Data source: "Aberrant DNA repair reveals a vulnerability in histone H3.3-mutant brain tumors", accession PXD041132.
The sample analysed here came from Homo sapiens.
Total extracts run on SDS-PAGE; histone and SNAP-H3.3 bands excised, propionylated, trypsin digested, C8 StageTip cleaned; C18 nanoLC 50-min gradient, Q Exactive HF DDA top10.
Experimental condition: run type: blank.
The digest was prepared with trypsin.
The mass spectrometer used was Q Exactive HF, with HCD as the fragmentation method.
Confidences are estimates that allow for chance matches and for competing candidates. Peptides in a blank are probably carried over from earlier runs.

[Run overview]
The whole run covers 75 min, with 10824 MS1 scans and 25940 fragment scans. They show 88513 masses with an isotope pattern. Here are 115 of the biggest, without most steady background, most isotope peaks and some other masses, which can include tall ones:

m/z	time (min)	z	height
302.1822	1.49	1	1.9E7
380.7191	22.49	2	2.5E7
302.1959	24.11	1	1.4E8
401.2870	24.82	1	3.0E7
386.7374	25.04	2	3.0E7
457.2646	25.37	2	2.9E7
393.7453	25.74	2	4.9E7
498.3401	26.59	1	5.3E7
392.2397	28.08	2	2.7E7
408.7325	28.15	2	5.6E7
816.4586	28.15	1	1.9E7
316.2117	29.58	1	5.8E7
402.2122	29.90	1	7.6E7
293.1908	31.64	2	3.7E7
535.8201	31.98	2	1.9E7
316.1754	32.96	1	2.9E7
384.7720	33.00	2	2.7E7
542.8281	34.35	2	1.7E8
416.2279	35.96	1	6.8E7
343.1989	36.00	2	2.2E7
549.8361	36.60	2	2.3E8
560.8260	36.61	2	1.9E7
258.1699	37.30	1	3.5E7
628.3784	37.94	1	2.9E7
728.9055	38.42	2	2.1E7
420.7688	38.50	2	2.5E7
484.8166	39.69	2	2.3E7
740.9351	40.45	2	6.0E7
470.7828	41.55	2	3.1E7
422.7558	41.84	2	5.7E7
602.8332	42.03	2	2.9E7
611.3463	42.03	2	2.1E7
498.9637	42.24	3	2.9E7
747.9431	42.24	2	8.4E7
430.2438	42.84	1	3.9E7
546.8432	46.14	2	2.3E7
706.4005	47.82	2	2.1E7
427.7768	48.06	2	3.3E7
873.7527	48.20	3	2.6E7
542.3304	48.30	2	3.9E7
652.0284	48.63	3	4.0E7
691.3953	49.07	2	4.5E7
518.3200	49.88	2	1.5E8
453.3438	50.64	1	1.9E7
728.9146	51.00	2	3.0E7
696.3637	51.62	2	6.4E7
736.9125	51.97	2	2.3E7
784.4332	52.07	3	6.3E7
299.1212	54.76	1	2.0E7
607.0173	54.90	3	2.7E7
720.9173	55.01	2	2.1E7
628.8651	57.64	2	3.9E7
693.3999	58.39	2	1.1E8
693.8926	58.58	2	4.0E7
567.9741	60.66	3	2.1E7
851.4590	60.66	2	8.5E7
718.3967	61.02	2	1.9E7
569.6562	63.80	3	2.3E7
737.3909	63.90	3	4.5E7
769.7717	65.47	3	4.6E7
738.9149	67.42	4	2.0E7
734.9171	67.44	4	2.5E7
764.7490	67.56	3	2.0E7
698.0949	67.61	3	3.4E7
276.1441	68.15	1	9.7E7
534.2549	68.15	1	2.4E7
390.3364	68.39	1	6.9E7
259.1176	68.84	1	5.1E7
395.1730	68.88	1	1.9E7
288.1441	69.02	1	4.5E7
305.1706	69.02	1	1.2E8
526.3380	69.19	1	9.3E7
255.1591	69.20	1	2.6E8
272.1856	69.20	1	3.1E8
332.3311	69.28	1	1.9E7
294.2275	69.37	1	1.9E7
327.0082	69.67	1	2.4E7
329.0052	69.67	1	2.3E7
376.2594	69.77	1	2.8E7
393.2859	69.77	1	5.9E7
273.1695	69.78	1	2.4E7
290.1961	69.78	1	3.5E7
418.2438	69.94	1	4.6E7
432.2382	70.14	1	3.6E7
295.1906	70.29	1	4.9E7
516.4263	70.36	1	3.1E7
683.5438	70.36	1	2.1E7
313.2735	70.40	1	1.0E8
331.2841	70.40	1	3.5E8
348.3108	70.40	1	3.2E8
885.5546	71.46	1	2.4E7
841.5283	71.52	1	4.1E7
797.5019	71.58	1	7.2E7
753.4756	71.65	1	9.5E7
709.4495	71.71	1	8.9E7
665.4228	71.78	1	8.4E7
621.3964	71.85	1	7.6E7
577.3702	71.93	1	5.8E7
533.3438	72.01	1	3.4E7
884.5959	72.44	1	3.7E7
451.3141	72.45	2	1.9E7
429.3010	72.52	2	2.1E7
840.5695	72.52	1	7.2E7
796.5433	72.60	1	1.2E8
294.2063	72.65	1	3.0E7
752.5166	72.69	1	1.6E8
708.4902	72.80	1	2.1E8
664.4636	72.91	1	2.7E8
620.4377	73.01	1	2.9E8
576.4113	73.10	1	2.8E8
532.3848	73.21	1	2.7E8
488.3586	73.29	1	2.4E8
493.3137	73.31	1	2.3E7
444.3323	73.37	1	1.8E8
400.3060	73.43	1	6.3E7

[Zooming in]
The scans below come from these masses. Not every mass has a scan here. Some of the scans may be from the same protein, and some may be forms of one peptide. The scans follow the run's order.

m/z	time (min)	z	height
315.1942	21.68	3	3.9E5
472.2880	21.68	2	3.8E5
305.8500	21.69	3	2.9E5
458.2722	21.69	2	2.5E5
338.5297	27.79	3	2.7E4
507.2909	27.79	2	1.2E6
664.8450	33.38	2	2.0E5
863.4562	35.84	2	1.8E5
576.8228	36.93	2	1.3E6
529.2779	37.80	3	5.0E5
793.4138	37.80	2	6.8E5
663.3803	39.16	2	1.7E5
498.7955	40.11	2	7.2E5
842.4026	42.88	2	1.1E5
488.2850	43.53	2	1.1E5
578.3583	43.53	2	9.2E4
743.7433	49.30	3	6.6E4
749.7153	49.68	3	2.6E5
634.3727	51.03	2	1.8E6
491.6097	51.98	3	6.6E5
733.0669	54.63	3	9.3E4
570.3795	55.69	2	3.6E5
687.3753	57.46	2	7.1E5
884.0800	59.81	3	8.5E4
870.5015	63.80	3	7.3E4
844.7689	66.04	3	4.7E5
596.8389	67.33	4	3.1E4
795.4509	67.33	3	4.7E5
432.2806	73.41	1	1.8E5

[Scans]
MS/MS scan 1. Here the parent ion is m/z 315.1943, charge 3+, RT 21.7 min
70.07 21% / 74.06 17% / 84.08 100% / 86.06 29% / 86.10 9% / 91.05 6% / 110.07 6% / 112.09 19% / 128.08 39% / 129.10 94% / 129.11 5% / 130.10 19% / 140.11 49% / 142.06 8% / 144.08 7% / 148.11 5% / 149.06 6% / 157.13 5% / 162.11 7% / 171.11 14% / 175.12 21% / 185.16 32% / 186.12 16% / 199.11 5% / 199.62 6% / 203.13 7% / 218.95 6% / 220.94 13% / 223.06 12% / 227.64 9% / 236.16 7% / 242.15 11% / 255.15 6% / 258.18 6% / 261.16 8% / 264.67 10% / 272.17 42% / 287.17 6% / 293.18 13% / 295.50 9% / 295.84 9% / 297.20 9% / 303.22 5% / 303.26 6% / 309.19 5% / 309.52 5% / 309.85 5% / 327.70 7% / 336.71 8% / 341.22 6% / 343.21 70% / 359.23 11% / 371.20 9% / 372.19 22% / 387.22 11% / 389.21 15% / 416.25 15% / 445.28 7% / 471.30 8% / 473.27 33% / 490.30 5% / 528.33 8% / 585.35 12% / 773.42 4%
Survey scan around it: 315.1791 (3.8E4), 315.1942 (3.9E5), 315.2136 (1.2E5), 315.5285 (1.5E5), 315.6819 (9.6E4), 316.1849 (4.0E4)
Possible sequences:
  K[Trimethyl]STGGKAPR, 85%
From: Histone H3.1 (H3C1, P68431) (or a close relative)
Peak labels:
mz,ion
175.12,y1
272.17,y2
343.21,y3
471.30,y4
236.16,y4²⁺
528.33,y5
264.67,y5²⁺
585.35,y6
293.18,y6²⁺
773.42,y8
387.22,y8²⁺
258.18,b2
359.23,b3
416.25,b4
473.27,b5
336.71,b7²⁺
255.15,y2-NH3
227.64,y4-NH3²⁺
341.22,b3-H2O
171.11,b3-H2O²⁺
199.62,b4-H2O²⁺
327.70,b7-H2O²⁺
445.28,a5
309.19,parent-H2O³⁺
70.07,P immonium
74.06,T immonium
84.08,K-NH3 immonium
112.09,R-NH3 immonium
129.11,R immonium
309.52,parent-H2O³⁺ 13C

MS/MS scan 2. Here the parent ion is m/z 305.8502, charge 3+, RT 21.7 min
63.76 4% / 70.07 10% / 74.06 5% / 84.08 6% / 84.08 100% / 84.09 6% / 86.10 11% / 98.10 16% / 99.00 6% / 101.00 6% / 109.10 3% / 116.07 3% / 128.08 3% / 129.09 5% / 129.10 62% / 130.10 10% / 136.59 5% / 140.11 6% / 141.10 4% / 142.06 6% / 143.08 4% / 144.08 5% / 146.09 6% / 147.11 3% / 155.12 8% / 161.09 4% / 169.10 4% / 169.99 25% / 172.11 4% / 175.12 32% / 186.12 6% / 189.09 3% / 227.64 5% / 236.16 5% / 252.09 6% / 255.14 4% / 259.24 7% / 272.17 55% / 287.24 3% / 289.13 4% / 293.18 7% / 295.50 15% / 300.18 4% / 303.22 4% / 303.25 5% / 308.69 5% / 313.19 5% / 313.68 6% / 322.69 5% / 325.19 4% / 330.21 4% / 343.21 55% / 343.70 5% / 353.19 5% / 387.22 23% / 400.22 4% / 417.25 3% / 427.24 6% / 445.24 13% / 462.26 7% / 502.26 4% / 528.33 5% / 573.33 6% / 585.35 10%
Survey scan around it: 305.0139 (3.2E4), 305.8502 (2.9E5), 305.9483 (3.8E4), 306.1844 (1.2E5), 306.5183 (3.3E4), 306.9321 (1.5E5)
Relative to scan 1, the neutral mass is about 28.03 Da lighter. The peaks in common include scan 1's y1, y2, y3, y4²⁺, y5, y6, y6²⁺ and y8²⁺. Moved by the same mass, divided by the ion's charge: that scan's b5 to 445.24, b7²⁺ to 322.69.
Possible sequences:
  K[Methyl]STGGKAPR, 85%
From: Histone H3.1 (H3C1, P68431) (or a close relative)
Peak labels:
mz,ion
175.12,y1
272.17,y2
136.59,y2²⁺
343.21,y3
172.11,y3²⁺
236.16,y4²⁺
528.33,y5
585.35,y6
293.18,y6²⁺
343.70,y7²⁺
387.22,y8²⁺
445.24,b5
573.33,b6
322.69,b7²⁺
255.14,y2-NH3
227.64,y4-NH3²⁺
313.19,b3-H2O
313.68,b7-H2O²⁺
417.25,a5
300.18,parent-NH3³⁺
70.07,P immonium
74.06,T immonium
84.08,K-NH3 immonium

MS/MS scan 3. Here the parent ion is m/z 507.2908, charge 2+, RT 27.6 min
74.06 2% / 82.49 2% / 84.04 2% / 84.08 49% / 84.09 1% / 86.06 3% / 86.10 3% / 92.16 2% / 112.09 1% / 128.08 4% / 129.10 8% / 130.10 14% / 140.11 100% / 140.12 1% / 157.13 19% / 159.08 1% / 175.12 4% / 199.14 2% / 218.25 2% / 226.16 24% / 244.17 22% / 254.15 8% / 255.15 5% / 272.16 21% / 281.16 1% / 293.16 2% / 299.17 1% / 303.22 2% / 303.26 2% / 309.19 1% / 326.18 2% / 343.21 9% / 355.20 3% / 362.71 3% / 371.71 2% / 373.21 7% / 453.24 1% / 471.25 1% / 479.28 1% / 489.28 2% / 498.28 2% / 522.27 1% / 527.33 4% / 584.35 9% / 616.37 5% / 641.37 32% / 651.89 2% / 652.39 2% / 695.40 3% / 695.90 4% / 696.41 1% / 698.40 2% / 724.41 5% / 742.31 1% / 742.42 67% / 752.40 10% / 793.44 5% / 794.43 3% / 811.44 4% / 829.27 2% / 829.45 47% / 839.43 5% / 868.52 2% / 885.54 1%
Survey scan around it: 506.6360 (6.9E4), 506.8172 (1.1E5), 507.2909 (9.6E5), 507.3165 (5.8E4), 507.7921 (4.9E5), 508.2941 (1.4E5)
Relative to scan 1, this peptide measures about 70.01 Da heavier. Shared peaks include that scan's y1 and y3. Moved by the same mass, divided by the ion's charge: scan 1's b7²⁺ to 371.71.
Possible sequences:
  K[Propionyl]STGGK[Propionyl]APR, 90%
From: Histone H3.1 (H3C1, P68431) (or a close relative)
Peak labels:
mz,ion
175.12,y1
343.21,y3
527.33,y4
584.35,y5
641.37,y6
829.45,y8
272.16,b2
373.21,b3
742.42,b7
371.71,b7²⁺
255.15,y2-NH3
326.18,y3-NH3
811.44,y8-H2O
254.15,b2-H2O
355.20,b3-H2O
724.41,b7-H2O
362.71,b7-H2O²⁺
157.13,a1
244.17,a2
498.28,parent-H2O²⁺
159.08,internal TG
299.17,internal GGK[Propionyl]
74.06,T immonium
112.09,R-NH3 immonium

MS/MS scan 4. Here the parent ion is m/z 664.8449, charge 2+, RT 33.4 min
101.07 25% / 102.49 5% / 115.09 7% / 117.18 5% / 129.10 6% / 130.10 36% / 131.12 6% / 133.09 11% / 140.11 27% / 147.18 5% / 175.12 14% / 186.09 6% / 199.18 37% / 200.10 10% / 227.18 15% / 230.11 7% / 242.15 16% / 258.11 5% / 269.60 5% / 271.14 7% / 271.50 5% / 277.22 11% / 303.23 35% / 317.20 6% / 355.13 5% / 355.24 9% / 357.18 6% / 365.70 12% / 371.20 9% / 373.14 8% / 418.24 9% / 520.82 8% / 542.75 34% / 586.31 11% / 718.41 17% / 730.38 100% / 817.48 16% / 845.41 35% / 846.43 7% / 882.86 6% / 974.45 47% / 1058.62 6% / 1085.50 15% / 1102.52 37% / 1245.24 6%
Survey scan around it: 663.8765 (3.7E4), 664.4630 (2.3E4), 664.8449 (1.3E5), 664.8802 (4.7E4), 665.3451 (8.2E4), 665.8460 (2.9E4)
Possible sequences:
  ILQEDPTNTAAR, 99%
From: ER membrane protein complex subunit 2 (EMC2, Q15006)
Peak labels:
mz,ion
175.12,y1
317.20,y3
418.24,y4
730.38,y7
365.70,y7²⁺
845.41,y8
974.45,y9
1102.52,y10
227.18,b2
355.24,b3
357.18,y7-NH3²⁺
1085.50,y10-NH3
542.75,y10-H2O²⁺
199.18,a2
230.11,internal QE-CO
242.15,internal LQ
258.11,internal QE
355.13,internal QED-H2O
371.20,internal LQE
373.14,internal QED
101.07,Q immonium

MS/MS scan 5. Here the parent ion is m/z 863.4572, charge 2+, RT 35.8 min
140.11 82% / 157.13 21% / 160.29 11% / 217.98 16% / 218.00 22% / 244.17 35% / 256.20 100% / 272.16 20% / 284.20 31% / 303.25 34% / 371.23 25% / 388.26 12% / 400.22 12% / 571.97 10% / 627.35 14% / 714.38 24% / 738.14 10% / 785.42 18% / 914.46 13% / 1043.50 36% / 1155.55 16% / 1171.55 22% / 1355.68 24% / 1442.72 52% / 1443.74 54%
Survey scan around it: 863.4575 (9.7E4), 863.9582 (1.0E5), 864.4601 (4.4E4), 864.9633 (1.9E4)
Possible sequences:
  K[Propionyl]VSK[Propionyl]QEEASGGPTAPK, 85%
  [Propionyl]-KVSK[Propionyl]QEEASGGPTAPK, 5%
The site of the modification is ambiguous.
From: Vasodilator-stimulated phosphoprotein (VASP, P50552)
Peak labels under the best match:
mz,ion
244.17,y2
627.35,y7
714.38,y8
785.42,y9
914.46,y10
1043.50,y11
1355.68,y13
1442.72,y14
284.20,b2
371.23,b3
157.13,a1
256.20,a2
272.16,internal SK[Propionyl]
400.22,internal SK[Propionyl]Q

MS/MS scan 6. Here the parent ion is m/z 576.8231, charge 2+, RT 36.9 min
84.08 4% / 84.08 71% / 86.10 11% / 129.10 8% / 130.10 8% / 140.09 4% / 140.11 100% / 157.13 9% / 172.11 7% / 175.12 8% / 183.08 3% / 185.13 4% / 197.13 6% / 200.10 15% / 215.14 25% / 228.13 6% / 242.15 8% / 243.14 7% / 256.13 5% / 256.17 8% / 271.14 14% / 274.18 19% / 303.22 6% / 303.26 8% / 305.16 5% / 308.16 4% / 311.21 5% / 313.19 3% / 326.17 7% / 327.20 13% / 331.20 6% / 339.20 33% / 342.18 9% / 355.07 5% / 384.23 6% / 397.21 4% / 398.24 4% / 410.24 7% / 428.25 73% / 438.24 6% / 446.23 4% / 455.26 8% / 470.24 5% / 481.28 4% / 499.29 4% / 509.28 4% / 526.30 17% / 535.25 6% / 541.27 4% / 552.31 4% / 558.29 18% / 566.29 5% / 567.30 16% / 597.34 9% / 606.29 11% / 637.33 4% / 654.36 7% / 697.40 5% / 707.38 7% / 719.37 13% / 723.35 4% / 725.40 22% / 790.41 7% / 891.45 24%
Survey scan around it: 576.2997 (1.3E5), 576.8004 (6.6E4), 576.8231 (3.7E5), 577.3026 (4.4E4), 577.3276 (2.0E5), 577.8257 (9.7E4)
Possible sequences:
  AQAAK[Propionyl]AGAPGK[Propionyl]A, 90%
From: Prefoldin subunit 6 (PFDN6, O15212)
Peak labels:
mz,ion
274.18,y2
331.20,y3
428.25,y4
499.29,y5
200.10,b2
271.14,b3
342.18,b4
526.30,b5
597.34,b6
654.36,b7
725.40,b8
256.17,y2-H2O
313.19,y3-H2O
410.24,y4-H2O
183.08,b2-NH3
509.28,b5-NH3
637.33,b7-NH3
707.38,b8-H2O
172.11,a2
697.40,a8
327.20,internal AAK[Propionyl]
339.20,internal PGK[Propionyl]
384.23,internal AK[Propionyl]AG
398.24,internal AAK[Propionyl]A
455.26,internal QAAK[Propionyl]

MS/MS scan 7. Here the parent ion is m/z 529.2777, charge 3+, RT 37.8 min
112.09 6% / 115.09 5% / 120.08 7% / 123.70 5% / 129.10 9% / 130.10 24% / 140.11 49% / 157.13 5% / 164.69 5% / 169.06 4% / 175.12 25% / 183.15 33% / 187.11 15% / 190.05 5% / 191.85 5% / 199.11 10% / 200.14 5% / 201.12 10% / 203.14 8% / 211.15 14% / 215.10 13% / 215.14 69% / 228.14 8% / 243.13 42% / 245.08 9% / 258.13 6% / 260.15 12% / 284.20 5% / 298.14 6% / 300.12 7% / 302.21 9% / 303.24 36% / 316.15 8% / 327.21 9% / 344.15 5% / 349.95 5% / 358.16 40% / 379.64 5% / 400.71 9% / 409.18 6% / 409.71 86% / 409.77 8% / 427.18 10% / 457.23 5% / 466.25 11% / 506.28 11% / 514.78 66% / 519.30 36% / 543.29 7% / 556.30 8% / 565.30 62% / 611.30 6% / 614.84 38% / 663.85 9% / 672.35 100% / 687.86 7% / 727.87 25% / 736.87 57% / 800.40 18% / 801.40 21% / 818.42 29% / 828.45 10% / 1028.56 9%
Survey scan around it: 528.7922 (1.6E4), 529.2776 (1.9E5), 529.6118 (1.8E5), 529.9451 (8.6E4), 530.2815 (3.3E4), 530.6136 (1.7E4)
Possible sequences:
  IEDVTPIPSDSTRR, 99%
From: Small ribosomal subunit protein uS11 (RPS14, P62263)
Peak labels:
mz,ion
175.12,y1
519.30,y4
260.15,y4²⁺
818.42,y7
409.71,y7²⁺
466.25,y8²⁺
1028.56,y9
514.78,y9²⁺
565.30,y10²⁺
614.84,y11²⁺
672.35,y12²⁺
736.87,y13²⁺
243.13,b2
358.16,b3
457.23,b4
800.40,y7-H2O
801.40,y7-NH3
400.71,y7-H2O²⁺
556.30,y10-H2O²⁺
663.85,y12-NH3²⁺
727.87,y13-H2O²⁺
215.14,a2
183.15,internal PI-CO
187.11,internal DV-CO
199.11,internal TP
201.12,internal VT
211.15,internal PI
215.10,internal DV
245.08,internal ED
298.14,internal DVT-H2O
300.12,internal PSD
316.15,internal DVT
344.15,internal EDV
112.09,R-NH3 immonium

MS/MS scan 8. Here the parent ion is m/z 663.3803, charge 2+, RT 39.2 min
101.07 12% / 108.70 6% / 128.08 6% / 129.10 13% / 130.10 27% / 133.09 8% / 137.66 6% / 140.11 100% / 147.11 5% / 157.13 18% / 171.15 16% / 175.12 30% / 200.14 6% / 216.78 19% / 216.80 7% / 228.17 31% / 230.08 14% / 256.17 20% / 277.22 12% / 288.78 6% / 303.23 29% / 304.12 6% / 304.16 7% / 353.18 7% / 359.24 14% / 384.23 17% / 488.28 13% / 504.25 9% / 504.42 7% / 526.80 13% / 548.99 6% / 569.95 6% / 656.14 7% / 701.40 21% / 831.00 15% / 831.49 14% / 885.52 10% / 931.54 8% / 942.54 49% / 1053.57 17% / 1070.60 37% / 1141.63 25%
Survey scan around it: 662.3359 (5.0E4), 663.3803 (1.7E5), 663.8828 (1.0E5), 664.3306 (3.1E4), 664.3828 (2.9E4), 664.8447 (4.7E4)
Possible sequences:
  K[Propionyl]AQGK[Propionyl]NVEAIR, 85%
  [Propionyl]-KAQGK[Propionyl]NVEAIR, 5%
The site of the modification is ambiguous.
From: ER membrane protein complex subunit 2 (EMC2, Q15006)
Peak labels under the best match:
mz,ion
175.12,y1
359.24,y3
488.28,y4
701.40,y6
885.52,y7
942.54,y8
1070.60,y9
1141.63,y10
256.17,b2
384.23,b3
1053.57,y9-NH3
526.80,y9-H2O²⁺
157.13,a1
228.17,a2
101.07,Q immonium

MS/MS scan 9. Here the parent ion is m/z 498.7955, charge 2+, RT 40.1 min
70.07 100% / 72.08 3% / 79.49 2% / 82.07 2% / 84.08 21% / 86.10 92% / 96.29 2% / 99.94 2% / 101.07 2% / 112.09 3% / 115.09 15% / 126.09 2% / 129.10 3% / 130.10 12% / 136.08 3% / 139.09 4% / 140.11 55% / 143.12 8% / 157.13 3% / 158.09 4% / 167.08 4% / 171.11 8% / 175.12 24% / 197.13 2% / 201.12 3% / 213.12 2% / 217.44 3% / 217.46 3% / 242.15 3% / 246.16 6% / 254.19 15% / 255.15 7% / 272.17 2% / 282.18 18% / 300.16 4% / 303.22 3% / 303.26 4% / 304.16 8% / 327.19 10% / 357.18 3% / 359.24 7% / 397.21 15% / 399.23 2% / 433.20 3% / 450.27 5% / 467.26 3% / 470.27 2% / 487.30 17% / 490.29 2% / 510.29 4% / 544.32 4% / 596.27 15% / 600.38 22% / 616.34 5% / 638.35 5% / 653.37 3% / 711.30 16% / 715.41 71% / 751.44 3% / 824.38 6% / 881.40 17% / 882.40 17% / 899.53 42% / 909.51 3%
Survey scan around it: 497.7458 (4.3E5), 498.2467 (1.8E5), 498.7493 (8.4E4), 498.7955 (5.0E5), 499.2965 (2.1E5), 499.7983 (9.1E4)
Possible sequences:
  PK[Propionyl]DIQLAR, 90%
From: Histone H3.1 (H3C1, P68431) (or a close relative)
Peak labels:
mz,ion
175.12,y1
246.16,y2
359.24,y3
487.30,y4
600.38,y5
715.41,y6
899.53,y7
450.27,y7²⁺
282.18,b2
397.21,b3
510.29,b4
638.35,b5
751.44,b6
158.09,y1-NH3
470.27,y4-NH3
254.19,a2
242.15,internal IQ
300.16,internal K[Propionyl]D
357.18,internal DIQ
70.07,P immonium
86.10,L/I immonium
101.07,Q immonium
112.09,R-NH3 immonium

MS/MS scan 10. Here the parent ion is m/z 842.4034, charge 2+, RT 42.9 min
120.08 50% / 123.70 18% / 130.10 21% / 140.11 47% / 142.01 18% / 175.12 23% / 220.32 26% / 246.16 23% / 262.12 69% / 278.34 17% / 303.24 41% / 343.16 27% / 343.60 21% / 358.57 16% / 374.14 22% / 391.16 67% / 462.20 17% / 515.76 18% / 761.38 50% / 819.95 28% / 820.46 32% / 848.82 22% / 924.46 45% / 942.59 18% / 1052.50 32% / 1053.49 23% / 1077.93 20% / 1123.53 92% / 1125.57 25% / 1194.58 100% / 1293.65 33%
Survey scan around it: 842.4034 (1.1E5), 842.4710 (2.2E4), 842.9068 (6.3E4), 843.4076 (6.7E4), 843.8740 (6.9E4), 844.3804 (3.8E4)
Possible sequences:
  FNEVAAQYSEDK[Propionyl]AR, 85%
From: Peptidyl-prolyl cis-trans isomerase NIMA-interacting 4 (PIN4, Q9Y237)
Peak labels:
mz,ion
175.12,y1
246.16,y2
761.38,y6
924.46,y7
1052.50,y8
1123.53,y9
1194.58,y10
1293.65,y11
262.12,b2
391.16,b3
374.14,b3-NH3
343.16,internal NEV
120.08,F immonium

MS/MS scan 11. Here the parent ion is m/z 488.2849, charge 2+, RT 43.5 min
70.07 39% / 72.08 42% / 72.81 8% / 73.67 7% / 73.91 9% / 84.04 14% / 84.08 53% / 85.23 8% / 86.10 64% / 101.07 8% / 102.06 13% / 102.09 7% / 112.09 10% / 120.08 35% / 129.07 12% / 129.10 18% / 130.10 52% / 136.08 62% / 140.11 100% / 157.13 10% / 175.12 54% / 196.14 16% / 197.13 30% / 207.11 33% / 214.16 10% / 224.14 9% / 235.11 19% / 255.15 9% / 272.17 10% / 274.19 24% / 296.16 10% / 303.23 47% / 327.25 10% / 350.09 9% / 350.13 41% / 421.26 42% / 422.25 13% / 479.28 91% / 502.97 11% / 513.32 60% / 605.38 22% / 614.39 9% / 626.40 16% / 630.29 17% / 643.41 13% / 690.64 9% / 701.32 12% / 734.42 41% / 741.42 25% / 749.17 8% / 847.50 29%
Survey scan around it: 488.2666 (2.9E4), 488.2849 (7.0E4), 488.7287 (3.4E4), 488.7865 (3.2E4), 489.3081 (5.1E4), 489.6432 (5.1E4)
Possible sequences:
  QLEK[Propionyl]FVR, 90%
From: Delta(24)-sterol reductase (DHCR24, Q15392)
Peak labels:
mz,ion
175.12,y1
274.19,y2
421.26,y3
605.38,y4
734.42,y5
847.50,y6
224.14,b2-H2O
101.07,a1
214.16,a2
479.28,parent-H2O²⁺
72.08,V immonium
84.04,E-H2O immonium
86.10,L/I immonium
102.06,E immonium
112.09,R-NH3 immonium
120.08,F immonium

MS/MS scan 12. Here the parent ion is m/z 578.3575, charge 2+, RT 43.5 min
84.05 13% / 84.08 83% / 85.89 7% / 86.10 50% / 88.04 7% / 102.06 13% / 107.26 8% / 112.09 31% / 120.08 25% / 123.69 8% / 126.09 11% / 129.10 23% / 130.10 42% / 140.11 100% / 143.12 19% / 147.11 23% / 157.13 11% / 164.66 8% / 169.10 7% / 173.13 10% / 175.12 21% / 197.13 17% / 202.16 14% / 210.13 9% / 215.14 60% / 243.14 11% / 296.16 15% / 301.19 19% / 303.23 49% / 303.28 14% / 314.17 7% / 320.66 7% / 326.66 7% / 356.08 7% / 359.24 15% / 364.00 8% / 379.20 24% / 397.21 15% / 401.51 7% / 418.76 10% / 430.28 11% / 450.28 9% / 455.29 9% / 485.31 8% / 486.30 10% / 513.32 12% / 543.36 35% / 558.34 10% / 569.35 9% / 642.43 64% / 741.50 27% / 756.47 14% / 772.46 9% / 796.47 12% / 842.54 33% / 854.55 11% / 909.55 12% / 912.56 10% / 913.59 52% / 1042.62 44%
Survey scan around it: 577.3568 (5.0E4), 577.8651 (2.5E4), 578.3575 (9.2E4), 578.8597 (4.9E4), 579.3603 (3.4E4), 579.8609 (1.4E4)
Possible sequences:
  EIATVVK[Propionyl]K[Propionyl]R, 90%
From: Aspartate aminotransferase, mitochondrial (GOT2, P00505)
Peak labels:
mz,ion
175.12,y1
359.24,y2
543.36,y3
642.43,y4
741.50,y5
842.54,y6
913.59,y7
243.14,b2
314.17,b3
296.16,b3-H2O
397.21,b4-H2O
102.06,a1
215.14,a2
569.35,parent-H2O²⁺
84.05,E-H2O immonium
86.10,L/I immonium
112.09,R-NH3 immonium

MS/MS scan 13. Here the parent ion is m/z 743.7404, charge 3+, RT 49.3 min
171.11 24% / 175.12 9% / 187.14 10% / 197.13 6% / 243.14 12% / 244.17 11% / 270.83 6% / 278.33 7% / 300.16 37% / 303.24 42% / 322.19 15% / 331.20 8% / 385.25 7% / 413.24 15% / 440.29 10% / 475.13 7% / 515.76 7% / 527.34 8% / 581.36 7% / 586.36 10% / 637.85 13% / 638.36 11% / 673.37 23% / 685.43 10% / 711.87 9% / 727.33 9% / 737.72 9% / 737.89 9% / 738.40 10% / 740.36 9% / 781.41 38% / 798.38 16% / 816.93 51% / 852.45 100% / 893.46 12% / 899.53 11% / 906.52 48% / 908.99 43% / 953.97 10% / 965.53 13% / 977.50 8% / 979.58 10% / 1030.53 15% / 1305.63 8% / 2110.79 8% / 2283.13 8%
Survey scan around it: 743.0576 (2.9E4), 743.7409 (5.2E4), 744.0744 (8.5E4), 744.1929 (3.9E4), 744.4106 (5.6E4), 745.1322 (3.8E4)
Possible sequences:
  GLELLAASEAPRDPPGQAK[Propionyl]PR, 80%
From: Active regulator of SIRT1 (RPS19BP1, Q86WX3), if the peptide is right
Peak labels:
mz,ion
175.12,y1
527.34,y4
906.52,y8
637.85,y11²⁺
673.37,y12²⁺
737.89,y13²⁺
781.41,y14²⁺
816.93,y15²⁺
852.45,y16²⁺
908.99,y17²⁺
965.53,y18²⁺
171.11,b2
300.16,b3
413.24,b4
638.36,y5-NH3
385.25,a4
243.14,internal LE
738.40,y13²⁺ 13C

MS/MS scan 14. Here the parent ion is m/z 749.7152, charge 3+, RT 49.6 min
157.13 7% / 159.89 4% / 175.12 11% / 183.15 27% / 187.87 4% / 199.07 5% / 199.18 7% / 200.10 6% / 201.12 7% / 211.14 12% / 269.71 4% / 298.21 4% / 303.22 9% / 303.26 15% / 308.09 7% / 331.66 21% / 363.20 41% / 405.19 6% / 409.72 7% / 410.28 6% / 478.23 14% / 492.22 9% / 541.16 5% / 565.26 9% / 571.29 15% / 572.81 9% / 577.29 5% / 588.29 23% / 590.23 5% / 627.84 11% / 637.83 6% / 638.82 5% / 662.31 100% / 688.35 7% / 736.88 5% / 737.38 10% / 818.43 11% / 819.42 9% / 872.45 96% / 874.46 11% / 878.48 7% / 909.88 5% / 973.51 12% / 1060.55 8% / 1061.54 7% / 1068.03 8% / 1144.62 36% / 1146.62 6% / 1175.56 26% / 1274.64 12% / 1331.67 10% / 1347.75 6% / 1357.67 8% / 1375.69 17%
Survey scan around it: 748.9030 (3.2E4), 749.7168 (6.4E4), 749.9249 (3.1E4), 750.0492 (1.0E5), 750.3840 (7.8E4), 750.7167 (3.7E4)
Possible sequences:
  SGM[Oxidation]K[Lactyl]IGRIEDVTPIPSDSTR, 65%
From: Small ribosomal subunit protein uS11 (RPS14, P62263), if the peptide is right
Peak labels:
mz,ion
175.12,y1
363.20,y3
478.23,y4
565.26,y5
872.45,y8
973.51,y9
878.48,y16²⁺
492.22,b4
662.31,b6
331.66,b6²⁺
818.43,b7
409.72,b7²⁺
1060.55,b9
1175.56,b10
588.29,b10²⁺
1274.64,b11
637.83,b11²⁺
1375.69,b12
688.35,b12²⁺
736.88,b13²⁺
1357.67,b12-H2O
183.15,internal PI-CO
201.12,internal VT
211.14,internal PI

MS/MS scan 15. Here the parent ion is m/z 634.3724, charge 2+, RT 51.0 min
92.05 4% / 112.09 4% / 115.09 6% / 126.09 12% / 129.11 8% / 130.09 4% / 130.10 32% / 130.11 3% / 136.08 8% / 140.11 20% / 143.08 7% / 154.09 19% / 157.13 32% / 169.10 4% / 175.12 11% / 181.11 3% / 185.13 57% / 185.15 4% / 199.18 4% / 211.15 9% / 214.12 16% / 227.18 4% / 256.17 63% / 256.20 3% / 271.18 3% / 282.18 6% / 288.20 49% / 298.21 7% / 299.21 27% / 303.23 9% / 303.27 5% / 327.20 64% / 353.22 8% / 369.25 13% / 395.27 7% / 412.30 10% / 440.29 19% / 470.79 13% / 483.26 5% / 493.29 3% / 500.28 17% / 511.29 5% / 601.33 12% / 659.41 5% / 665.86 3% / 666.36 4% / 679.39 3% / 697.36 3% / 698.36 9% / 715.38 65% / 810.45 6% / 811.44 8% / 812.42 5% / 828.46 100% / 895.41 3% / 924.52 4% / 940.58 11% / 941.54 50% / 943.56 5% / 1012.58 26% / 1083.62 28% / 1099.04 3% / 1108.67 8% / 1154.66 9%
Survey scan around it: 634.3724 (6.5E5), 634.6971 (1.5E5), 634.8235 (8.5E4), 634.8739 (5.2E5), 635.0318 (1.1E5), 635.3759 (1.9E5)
Possible sequences:
  IAAAILNTPDLR, 99%
From: Aspartate aminotransferase, mitochondrial (GOT2, P00505)
Peak labels:
mz,ion
175.12,y1
288.20,y2
500.28,y4
601.33,y5
715.38,y6
828.46,y7
941.54,y8
1012.58,y9
1083.62,y10
1154.66,y11
185.13,b2
256.17,b3
327.20,b4
440.29,b5
271.18,y2-NH3
483.26,y4-NH3
697.36,y6-H2O
810.45,y7-H2O
811.44,y7-NH3
924.52,y8-NH3
157.13,a2
299.21,a4
412.30,a5
115.09,internal AA-CO
143.08,internal AA
199.18,internal IL-CO
214.12,internal AAA
227.18,internal IL
298.21,internal AIL
369.25,internal AAIL
112.09,R-NH3 immonium

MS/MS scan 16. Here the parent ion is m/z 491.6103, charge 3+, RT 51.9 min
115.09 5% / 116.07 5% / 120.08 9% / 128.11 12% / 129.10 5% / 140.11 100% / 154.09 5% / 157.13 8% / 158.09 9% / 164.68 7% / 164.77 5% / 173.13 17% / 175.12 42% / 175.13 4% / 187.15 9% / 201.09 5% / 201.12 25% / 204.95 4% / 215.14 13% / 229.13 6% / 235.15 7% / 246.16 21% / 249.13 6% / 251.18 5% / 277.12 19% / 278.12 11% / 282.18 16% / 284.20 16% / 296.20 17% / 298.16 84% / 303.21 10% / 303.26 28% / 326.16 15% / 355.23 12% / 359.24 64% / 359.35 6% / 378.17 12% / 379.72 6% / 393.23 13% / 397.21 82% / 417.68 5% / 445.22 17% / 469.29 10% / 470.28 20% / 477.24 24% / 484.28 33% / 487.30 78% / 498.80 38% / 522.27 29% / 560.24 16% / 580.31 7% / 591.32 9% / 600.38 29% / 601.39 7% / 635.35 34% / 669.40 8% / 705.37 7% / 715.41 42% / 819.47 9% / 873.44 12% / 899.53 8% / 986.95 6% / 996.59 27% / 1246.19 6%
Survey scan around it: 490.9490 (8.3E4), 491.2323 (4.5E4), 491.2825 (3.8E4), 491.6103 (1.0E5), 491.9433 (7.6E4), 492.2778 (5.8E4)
Against scan 9, the neutral mass is about 476.23 Da heavier. Recurring here: that scan's y1, y2, y3, y4, y5 and y6. Shifted by that mass: that scan's b3 to 873.44 (b7 here).
Possible sequences:
  VTIM[Oxidation]PK[Lactyl]DIQLAR, 75%
From: Histone H3.1 (H3C1, P68431) (or a close relative), if the peptide is right
Peak labels:
mz,ion
175.12,y1
246.16,y2
359.24,y3
487.30,y4
600.38,y5
715.41,y6
580.31,y9²⁺
201.12,b2
873.44,b7
158.09,y1-NH3
229.13,y2-NH3
469.29,y4-H2O
470.28,y4-NH3
296.20,b3-H2O
173.13,a2
355.23,internal IQL
560.24,internal M[Oxidation]PK[Lactyl]D

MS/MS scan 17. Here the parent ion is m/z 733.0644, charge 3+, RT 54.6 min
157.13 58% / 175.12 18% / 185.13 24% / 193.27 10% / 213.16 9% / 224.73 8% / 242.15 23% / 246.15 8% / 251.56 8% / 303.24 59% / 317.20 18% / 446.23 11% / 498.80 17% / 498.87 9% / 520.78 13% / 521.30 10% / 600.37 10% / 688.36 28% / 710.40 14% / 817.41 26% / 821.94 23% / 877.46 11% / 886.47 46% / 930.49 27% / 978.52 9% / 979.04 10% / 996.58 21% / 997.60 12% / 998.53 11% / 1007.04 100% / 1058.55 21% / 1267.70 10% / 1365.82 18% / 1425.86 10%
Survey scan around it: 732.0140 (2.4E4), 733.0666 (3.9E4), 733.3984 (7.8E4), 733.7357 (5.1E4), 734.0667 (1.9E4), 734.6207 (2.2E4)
Possible sequences:
  ALGK[Propionyl]ESLREVQLEELEAAR, 90%
From: Galactokinase (GALK1, P51570)
Peak labels:
mz,ion
175.12,y1
246.15,y2
317.20,y3
446.23,y4
688.36,y6
817.41,y7
930.49,y8
1058.55,y9
821.94,y14²⁺
886.47,y15²⁺
978.52,y16²⁺
1007.04,y17²⁺
185.13,b2
242.15,b3
520.78,b9²⁺
1267.70,b11
877.46,y15-H2O²⁺
998.53,y17-NH3²⁺
157.13,a2

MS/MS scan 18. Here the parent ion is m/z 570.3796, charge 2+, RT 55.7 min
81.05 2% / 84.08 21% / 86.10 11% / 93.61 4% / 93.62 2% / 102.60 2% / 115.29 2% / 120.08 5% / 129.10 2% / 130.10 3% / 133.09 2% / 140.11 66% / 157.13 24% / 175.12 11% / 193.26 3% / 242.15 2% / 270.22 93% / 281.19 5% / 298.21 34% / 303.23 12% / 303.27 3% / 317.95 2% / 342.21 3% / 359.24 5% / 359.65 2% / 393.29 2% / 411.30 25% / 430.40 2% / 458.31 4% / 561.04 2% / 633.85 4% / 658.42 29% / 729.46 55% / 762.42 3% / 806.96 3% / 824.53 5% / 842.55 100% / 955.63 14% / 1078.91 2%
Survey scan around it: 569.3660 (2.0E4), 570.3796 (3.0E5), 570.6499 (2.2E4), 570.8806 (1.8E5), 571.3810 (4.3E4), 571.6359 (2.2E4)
Possible sequences:
  K[Propionyl]LLASLVK[Propionyl]R, 85%
From: Transcription intermediary factor 1-beta (TRIM28, Q13263)
Peak labels:
mz,ion
175.12,y1
359.24,y2
458.31,y3
658.42,y5
729.46,y6
842.55,y7
955.63,y8
298.21,b2
411.30,b3
342.21,y2-NH3
281.19,b2-NH3
393.29,b3-H2O
157.13,a1
270.22,a2
86.10,L/I immonium

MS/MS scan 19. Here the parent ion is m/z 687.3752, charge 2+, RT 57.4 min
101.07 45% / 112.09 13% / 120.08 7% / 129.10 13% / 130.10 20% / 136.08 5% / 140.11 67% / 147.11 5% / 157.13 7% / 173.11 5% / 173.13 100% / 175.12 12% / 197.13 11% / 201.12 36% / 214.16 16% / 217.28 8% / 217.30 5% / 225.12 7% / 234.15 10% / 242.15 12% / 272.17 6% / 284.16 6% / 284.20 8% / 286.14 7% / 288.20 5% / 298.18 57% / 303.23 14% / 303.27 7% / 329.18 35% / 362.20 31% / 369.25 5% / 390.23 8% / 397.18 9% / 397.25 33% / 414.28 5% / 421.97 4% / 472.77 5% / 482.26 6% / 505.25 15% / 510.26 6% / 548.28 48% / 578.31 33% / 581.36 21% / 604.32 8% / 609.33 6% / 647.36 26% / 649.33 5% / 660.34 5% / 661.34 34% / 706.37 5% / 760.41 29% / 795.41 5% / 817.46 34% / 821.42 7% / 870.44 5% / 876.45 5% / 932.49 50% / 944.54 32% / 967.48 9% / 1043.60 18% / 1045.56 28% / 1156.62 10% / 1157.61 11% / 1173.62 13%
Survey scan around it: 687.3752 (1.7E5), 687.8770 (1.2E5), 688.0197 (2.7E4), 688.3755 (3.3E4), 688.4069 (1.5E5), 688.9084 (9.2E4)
Possible sequences:
  SIQLDGLVWGASK, 99%
From: Elongation factor 1-delta (EEF1D, P29692)
Peak labels:
mz,ion
147.11,y1
234.15,y2
362.20,y4
548.28,y5
647.36,y6
817.46,y8
932.49,y9
1045.56,y10
1173.62,y11
201.12,b2
329.18,b3
129.10,y1-H2O
1156.62,y11-NH3
578.31,y11-H2O²⁺
173.13,a2
214.16,internal IQ-CO
242.15,internal IQ
286.14,internal LDG
101.07,Q immonium
1157.61,y11-NH3 13C

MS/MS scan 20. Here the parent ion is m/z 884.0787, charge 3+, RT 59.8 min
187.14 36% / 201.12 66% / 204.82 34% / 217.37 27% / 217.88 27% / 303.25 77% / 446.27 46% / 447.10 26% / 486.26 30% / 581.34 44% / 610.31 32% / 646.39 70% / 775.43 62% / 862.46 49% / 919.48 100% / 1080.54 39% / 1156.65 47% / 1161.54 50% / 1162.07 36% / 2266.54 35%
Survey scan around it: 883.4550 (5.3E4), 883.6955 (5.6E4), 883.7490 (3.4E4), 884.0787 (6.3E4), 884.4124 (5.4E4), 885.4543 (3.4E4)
Possible sequences:
  SIVEGIIEEEEEDEEGSESISK[Propionyl]R at M+1, 40%
From: Protein phosphatase methylesterase 1 (PPME1, Q9Y570), if the peptide is right
Peak labels:
mz,ion
446.27,y3
646.39,y5
775.43,y6
862.46,y7
919.48,y8
201.12,b2
486.26,b5
581.34,b6-H2O

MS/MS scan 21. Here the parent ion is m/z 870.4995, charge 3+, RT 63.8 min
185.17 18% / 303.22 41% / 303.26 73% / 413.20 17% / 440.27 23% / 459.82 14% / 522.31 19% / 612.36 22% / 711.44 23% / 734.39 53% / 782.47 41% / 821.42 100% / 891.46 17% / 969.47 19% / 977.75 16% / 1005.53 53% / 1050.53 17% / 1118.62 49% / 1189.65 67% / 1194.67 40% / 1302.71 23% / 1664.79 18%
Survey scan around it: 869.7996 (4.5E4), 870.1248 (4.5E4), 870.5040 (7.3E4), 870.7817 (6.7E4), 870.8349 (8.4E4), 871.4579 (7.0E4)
Possible sequences:
  VAAKLEVAPISDIIAIK[Propionyl]SPDTFVR, 40%
From: Electron transfer flavoprotein subunit alpha, mitochondrial (ETFA, P13804), if the peptide is right
Peak labels:
mz,ion
522.31,y4
734.39,y6
821.42,y7
1005.53,y8
1118.62,y9
1189.65,y10
711.44,b7
782.47,b8
440.27,b9²⁺
1194.67,b12
413.20,internal PISD

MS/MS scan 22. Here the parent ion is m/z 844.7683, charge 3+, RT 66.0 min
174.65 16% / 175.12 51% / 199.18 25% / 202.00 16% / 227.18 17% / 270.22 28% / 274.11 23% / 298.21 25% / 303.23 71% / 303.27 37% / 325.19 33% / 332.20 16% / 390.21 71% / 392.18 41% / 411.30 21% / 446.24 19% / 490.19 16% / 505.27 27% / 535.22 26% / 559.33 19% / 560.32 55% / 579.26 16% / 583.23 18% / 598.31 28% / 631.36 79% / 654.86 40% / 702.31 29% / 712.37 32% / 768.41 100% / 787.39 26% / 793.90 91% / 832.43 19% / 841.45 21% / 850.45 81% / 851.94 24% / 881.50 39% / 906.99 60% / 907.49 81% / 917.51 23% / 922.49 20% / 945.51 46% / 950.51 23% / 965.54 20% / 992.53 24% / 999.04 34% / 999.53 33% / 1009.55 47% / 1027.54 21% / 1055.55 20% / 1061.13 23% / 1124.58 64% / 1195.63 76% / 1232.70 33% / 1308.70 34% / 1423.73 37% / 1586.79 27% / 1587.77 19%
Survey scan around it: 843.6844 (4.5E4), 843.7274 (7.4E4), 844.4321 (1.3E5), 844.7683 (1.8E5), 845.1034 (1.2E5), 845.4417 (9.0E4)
Possible sequences:
  SGENFK[Propionyl]LLYDLADQLHAAVGASR at M+1, 90%
From: Electron transfer flavoprotein subunit alpha, mitochondrial (ETFA, P13804)
Peak labels:
mz,ion
175.12,y1
390.21,y4
560.32,y6
631.36,y7
768.41,y8
881.50,y9
1009.55,y10
1124.58,y11
1195.63,y12
598.31,y12²⁺
1308.70,y13
654.86,y13²⁺
1423.73,y14
712.37,y14²⁺
1586.79,y15
793.90,y15²⁺
850.45,y16²⁺
906.99,y17²⁺
999.04,y18²⁺
274.11,b3
535.22,b5
832.43,b7
945.51,b8
992.53,y10-NH3
841.45,y16-H2O²⁺
702.31,b6-NH3
917.51,a8
199.18,internal LL-CO
227.18,internal LL
270.22,internal K[Propionyl]L-CO
298.21,internal K[Propionyl]L
332.20,internal FK[Propionyl]
392.18,internal LYD
411.30,internal K[Propionyl]LL
446.24,internal NFK[Propionyl]
505.27,internal LLYD
907.49,y17²⁺ 13C

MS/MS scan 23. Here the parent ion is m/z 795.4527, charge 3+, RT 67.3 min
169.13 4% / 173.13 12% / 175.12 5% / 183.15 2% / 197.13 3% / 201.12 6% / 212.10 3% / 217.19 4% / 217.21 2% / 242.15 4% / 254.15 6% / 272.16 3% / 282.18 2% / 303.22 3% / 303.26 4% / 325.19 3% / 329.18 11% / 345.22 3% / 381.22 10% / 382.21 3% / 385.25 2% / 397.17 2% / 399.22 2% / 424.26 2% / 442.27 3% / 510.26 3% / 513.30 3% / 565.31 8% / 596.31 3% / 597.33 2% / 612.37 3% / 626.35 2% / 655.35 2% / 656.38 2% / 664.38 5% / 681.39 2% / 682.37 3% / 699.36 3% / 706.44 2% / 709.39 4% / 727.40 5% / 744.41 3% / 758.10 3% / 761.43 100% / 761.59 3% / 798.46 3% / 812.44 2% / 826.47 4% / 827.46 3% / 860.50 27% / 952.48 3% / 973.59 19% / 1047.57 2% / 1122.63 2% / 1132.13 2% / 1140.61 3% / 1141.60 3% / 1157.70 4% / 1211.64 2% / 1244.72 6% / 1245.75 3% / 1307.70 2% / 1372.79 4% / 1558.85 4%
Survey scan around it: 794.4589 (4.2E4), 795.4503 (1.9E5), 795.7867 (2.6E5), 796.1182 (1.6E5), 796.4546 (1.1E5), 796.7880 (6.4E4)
Compared with scan 19, the neutral mass is about 1010.60 Da heavier. Recurring here: scan 19's b2 and b3. Shifted by that mass: that scan's y1 to 1157.70 (y10 here), y4 to 1372.79 (y13 here).
Possible sequences:
  SIQLDGLVWGASK[Propionyl]LVPVGYGIR, 90%
From: Elongation factor 1-delta (EEF1D, P29692)
Peak labels:
mz,ion
175.12,y1
345.22,y3
565.31,y5
664.38,y6
761.43,y7
381.22,y7²⁺
860.50,y8
973.59,y9
1157.70,y10
1372.79,y13
201.12,b2
329.18,b3
442.27,b4
727.40,b7
826.47,b8
1140.61,b11
744.41,y7-NH3
424.26,b4-H2O
596.31,b6-H2O
709.39,b7-H2O
173.13,a2
169.13,internal VP-CO
197.13,internal VP
242.15,internal IQ
254.15,internal PVG
272.16,internal SK[Propionyl]
385.25,internal SK[Propionyl]L
399.22,internal LDGL
1141.60,b11 13C

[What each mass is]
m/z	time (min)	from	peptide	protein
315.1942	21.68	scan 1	K[Trimethyl]STGGKAPR	H3C1 (or a close relative)
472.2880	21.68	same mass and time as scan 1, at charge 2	K[Trimethyl]STGGKAPR	H3C1 (or a close relative)
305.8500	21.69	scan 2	K[Methyl]STGGKAPR	H3C1 (or a close relative)
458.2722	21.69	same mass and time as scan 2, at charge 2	K[Methyl]STGGKAPR	H3C1 (or a close relative)
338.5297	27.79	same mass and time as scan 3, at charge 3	K[Propionyl]STGGK[Propionyl]APR	H3C1 (or a close relative)
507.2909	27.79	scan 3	K[Propionyl]STGGK[Propionyl]APR	H3C1 (or a close relative)
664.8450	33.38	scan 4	ILQEDPTNTAAR	EMC2
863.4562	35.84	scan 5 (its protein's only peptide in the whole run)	K[Propionyl]VSK[Propionyl]QEEASGGPTAPK (site uncertain)	VASP (rests on one peptide)
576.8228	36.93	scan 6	AQAAK[Propionyl]AGAPGK[Propionyl]A	PFDN6
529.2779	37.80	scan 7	IEDVTPIPSDSTRR	RPS14
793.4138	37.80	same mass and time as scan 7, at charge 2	IEDVTPIPSDSTRR	RPS14
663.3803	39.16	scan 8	K[Propionyl]AQGK[Propionyl]NVEAIR (site uncertain)	EMC2
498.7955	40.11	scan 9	PK[Propionyl]DIQLAR	H3C1 (or a close relative)
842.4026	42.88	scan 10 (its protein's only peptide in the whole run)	FNEVAAQYSEDK[Propionyl]AR	PIN4 (rests on one peptide)
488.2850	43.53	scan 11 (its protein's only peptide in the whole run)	QLEK[Propionyl]FVR	DHCR24 (rests on one peptide)
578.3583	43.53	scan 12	EIATVVK[Propionyl]K[Propionyl]R	GOT2
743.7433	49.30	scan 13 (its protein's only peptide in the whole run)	GLELLAASEAPRDPPGQAK[Propionyl]PR (uncertain)	RPS19BP1, if the peptide is right (rests on one peptide)
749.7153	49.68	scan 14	SGM[Oxidation]K[Lactyl]IGRIEDVTPIPSDSTR (uncertain)	RPS14, if the peptide is right
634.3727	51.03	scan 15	IAAAILNTPDLR	GOT2
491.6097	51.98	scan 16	VTIM[Oxidation]PK[Lactyl]DIQLAR (uncertain)	H3C1 (or a close relative), if the peptide is right
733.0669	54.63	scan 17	ALGK[Propionyl]ESLREVQLEELEAAR	GALK1
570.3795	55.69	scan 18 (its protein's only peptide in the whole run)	K[Propionyl]LLASLVK[Propionyl]R	TRIM28 (rests on one peptide)
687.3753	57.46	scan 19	SIQLDGLVWGASK	EEF1D
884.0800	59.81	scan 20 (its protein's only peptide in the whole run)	SIVEGIIEEEEEDEEGSESISK[Propionyl]R at M+1 (only a guess)	PPME1, if the peptide is right (rests on one peptide)
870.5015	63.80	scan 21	VAAKLEVAPISDIIAIK[Propionyl]SPDTFVR (only a guess)	ETFA, if the peptide is right
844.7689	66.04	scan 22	SGENFK[Propionyl]LLYDLADQLHAAVGASR at M+1	ETFA
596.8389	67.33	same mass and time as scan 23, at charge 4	SIQLDGLVWGASK[Propionyl]LVPVGYGIR	EEF1D
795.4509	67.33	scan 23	SIQLDGLVWGASK[Propionyl]LVPVGYGIR	EEF1D
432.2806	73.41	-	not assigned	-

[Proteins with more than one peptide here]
- Scans 1, 2, 3 and 9: 2 peptides of Histone H3.1 (H3C1, P68431). These scans cover residues 10-18 and 122-129 of its 136 residues. Each could also come from a close relative. Scan 16 may belong here too.
- Scans 4 and 8: 2 peptides of ER membrane protein complex subunit 2 (EMC2, Q15006). These scans cover residues 113-124 and 132-142 of its 297 residues.
- Scans 12 and 15: 2 peptides of Aspartate aminotransferase, mitochondrial (GOT2, P00505). These scans cover residues 228-236 and 326-337 of its 430 residues.
- Scans 19 and 23: 2 peptides of Elongation factor 1-delta (EEF1D, P29692). These scans cover residues 220-241 of its 281 residues.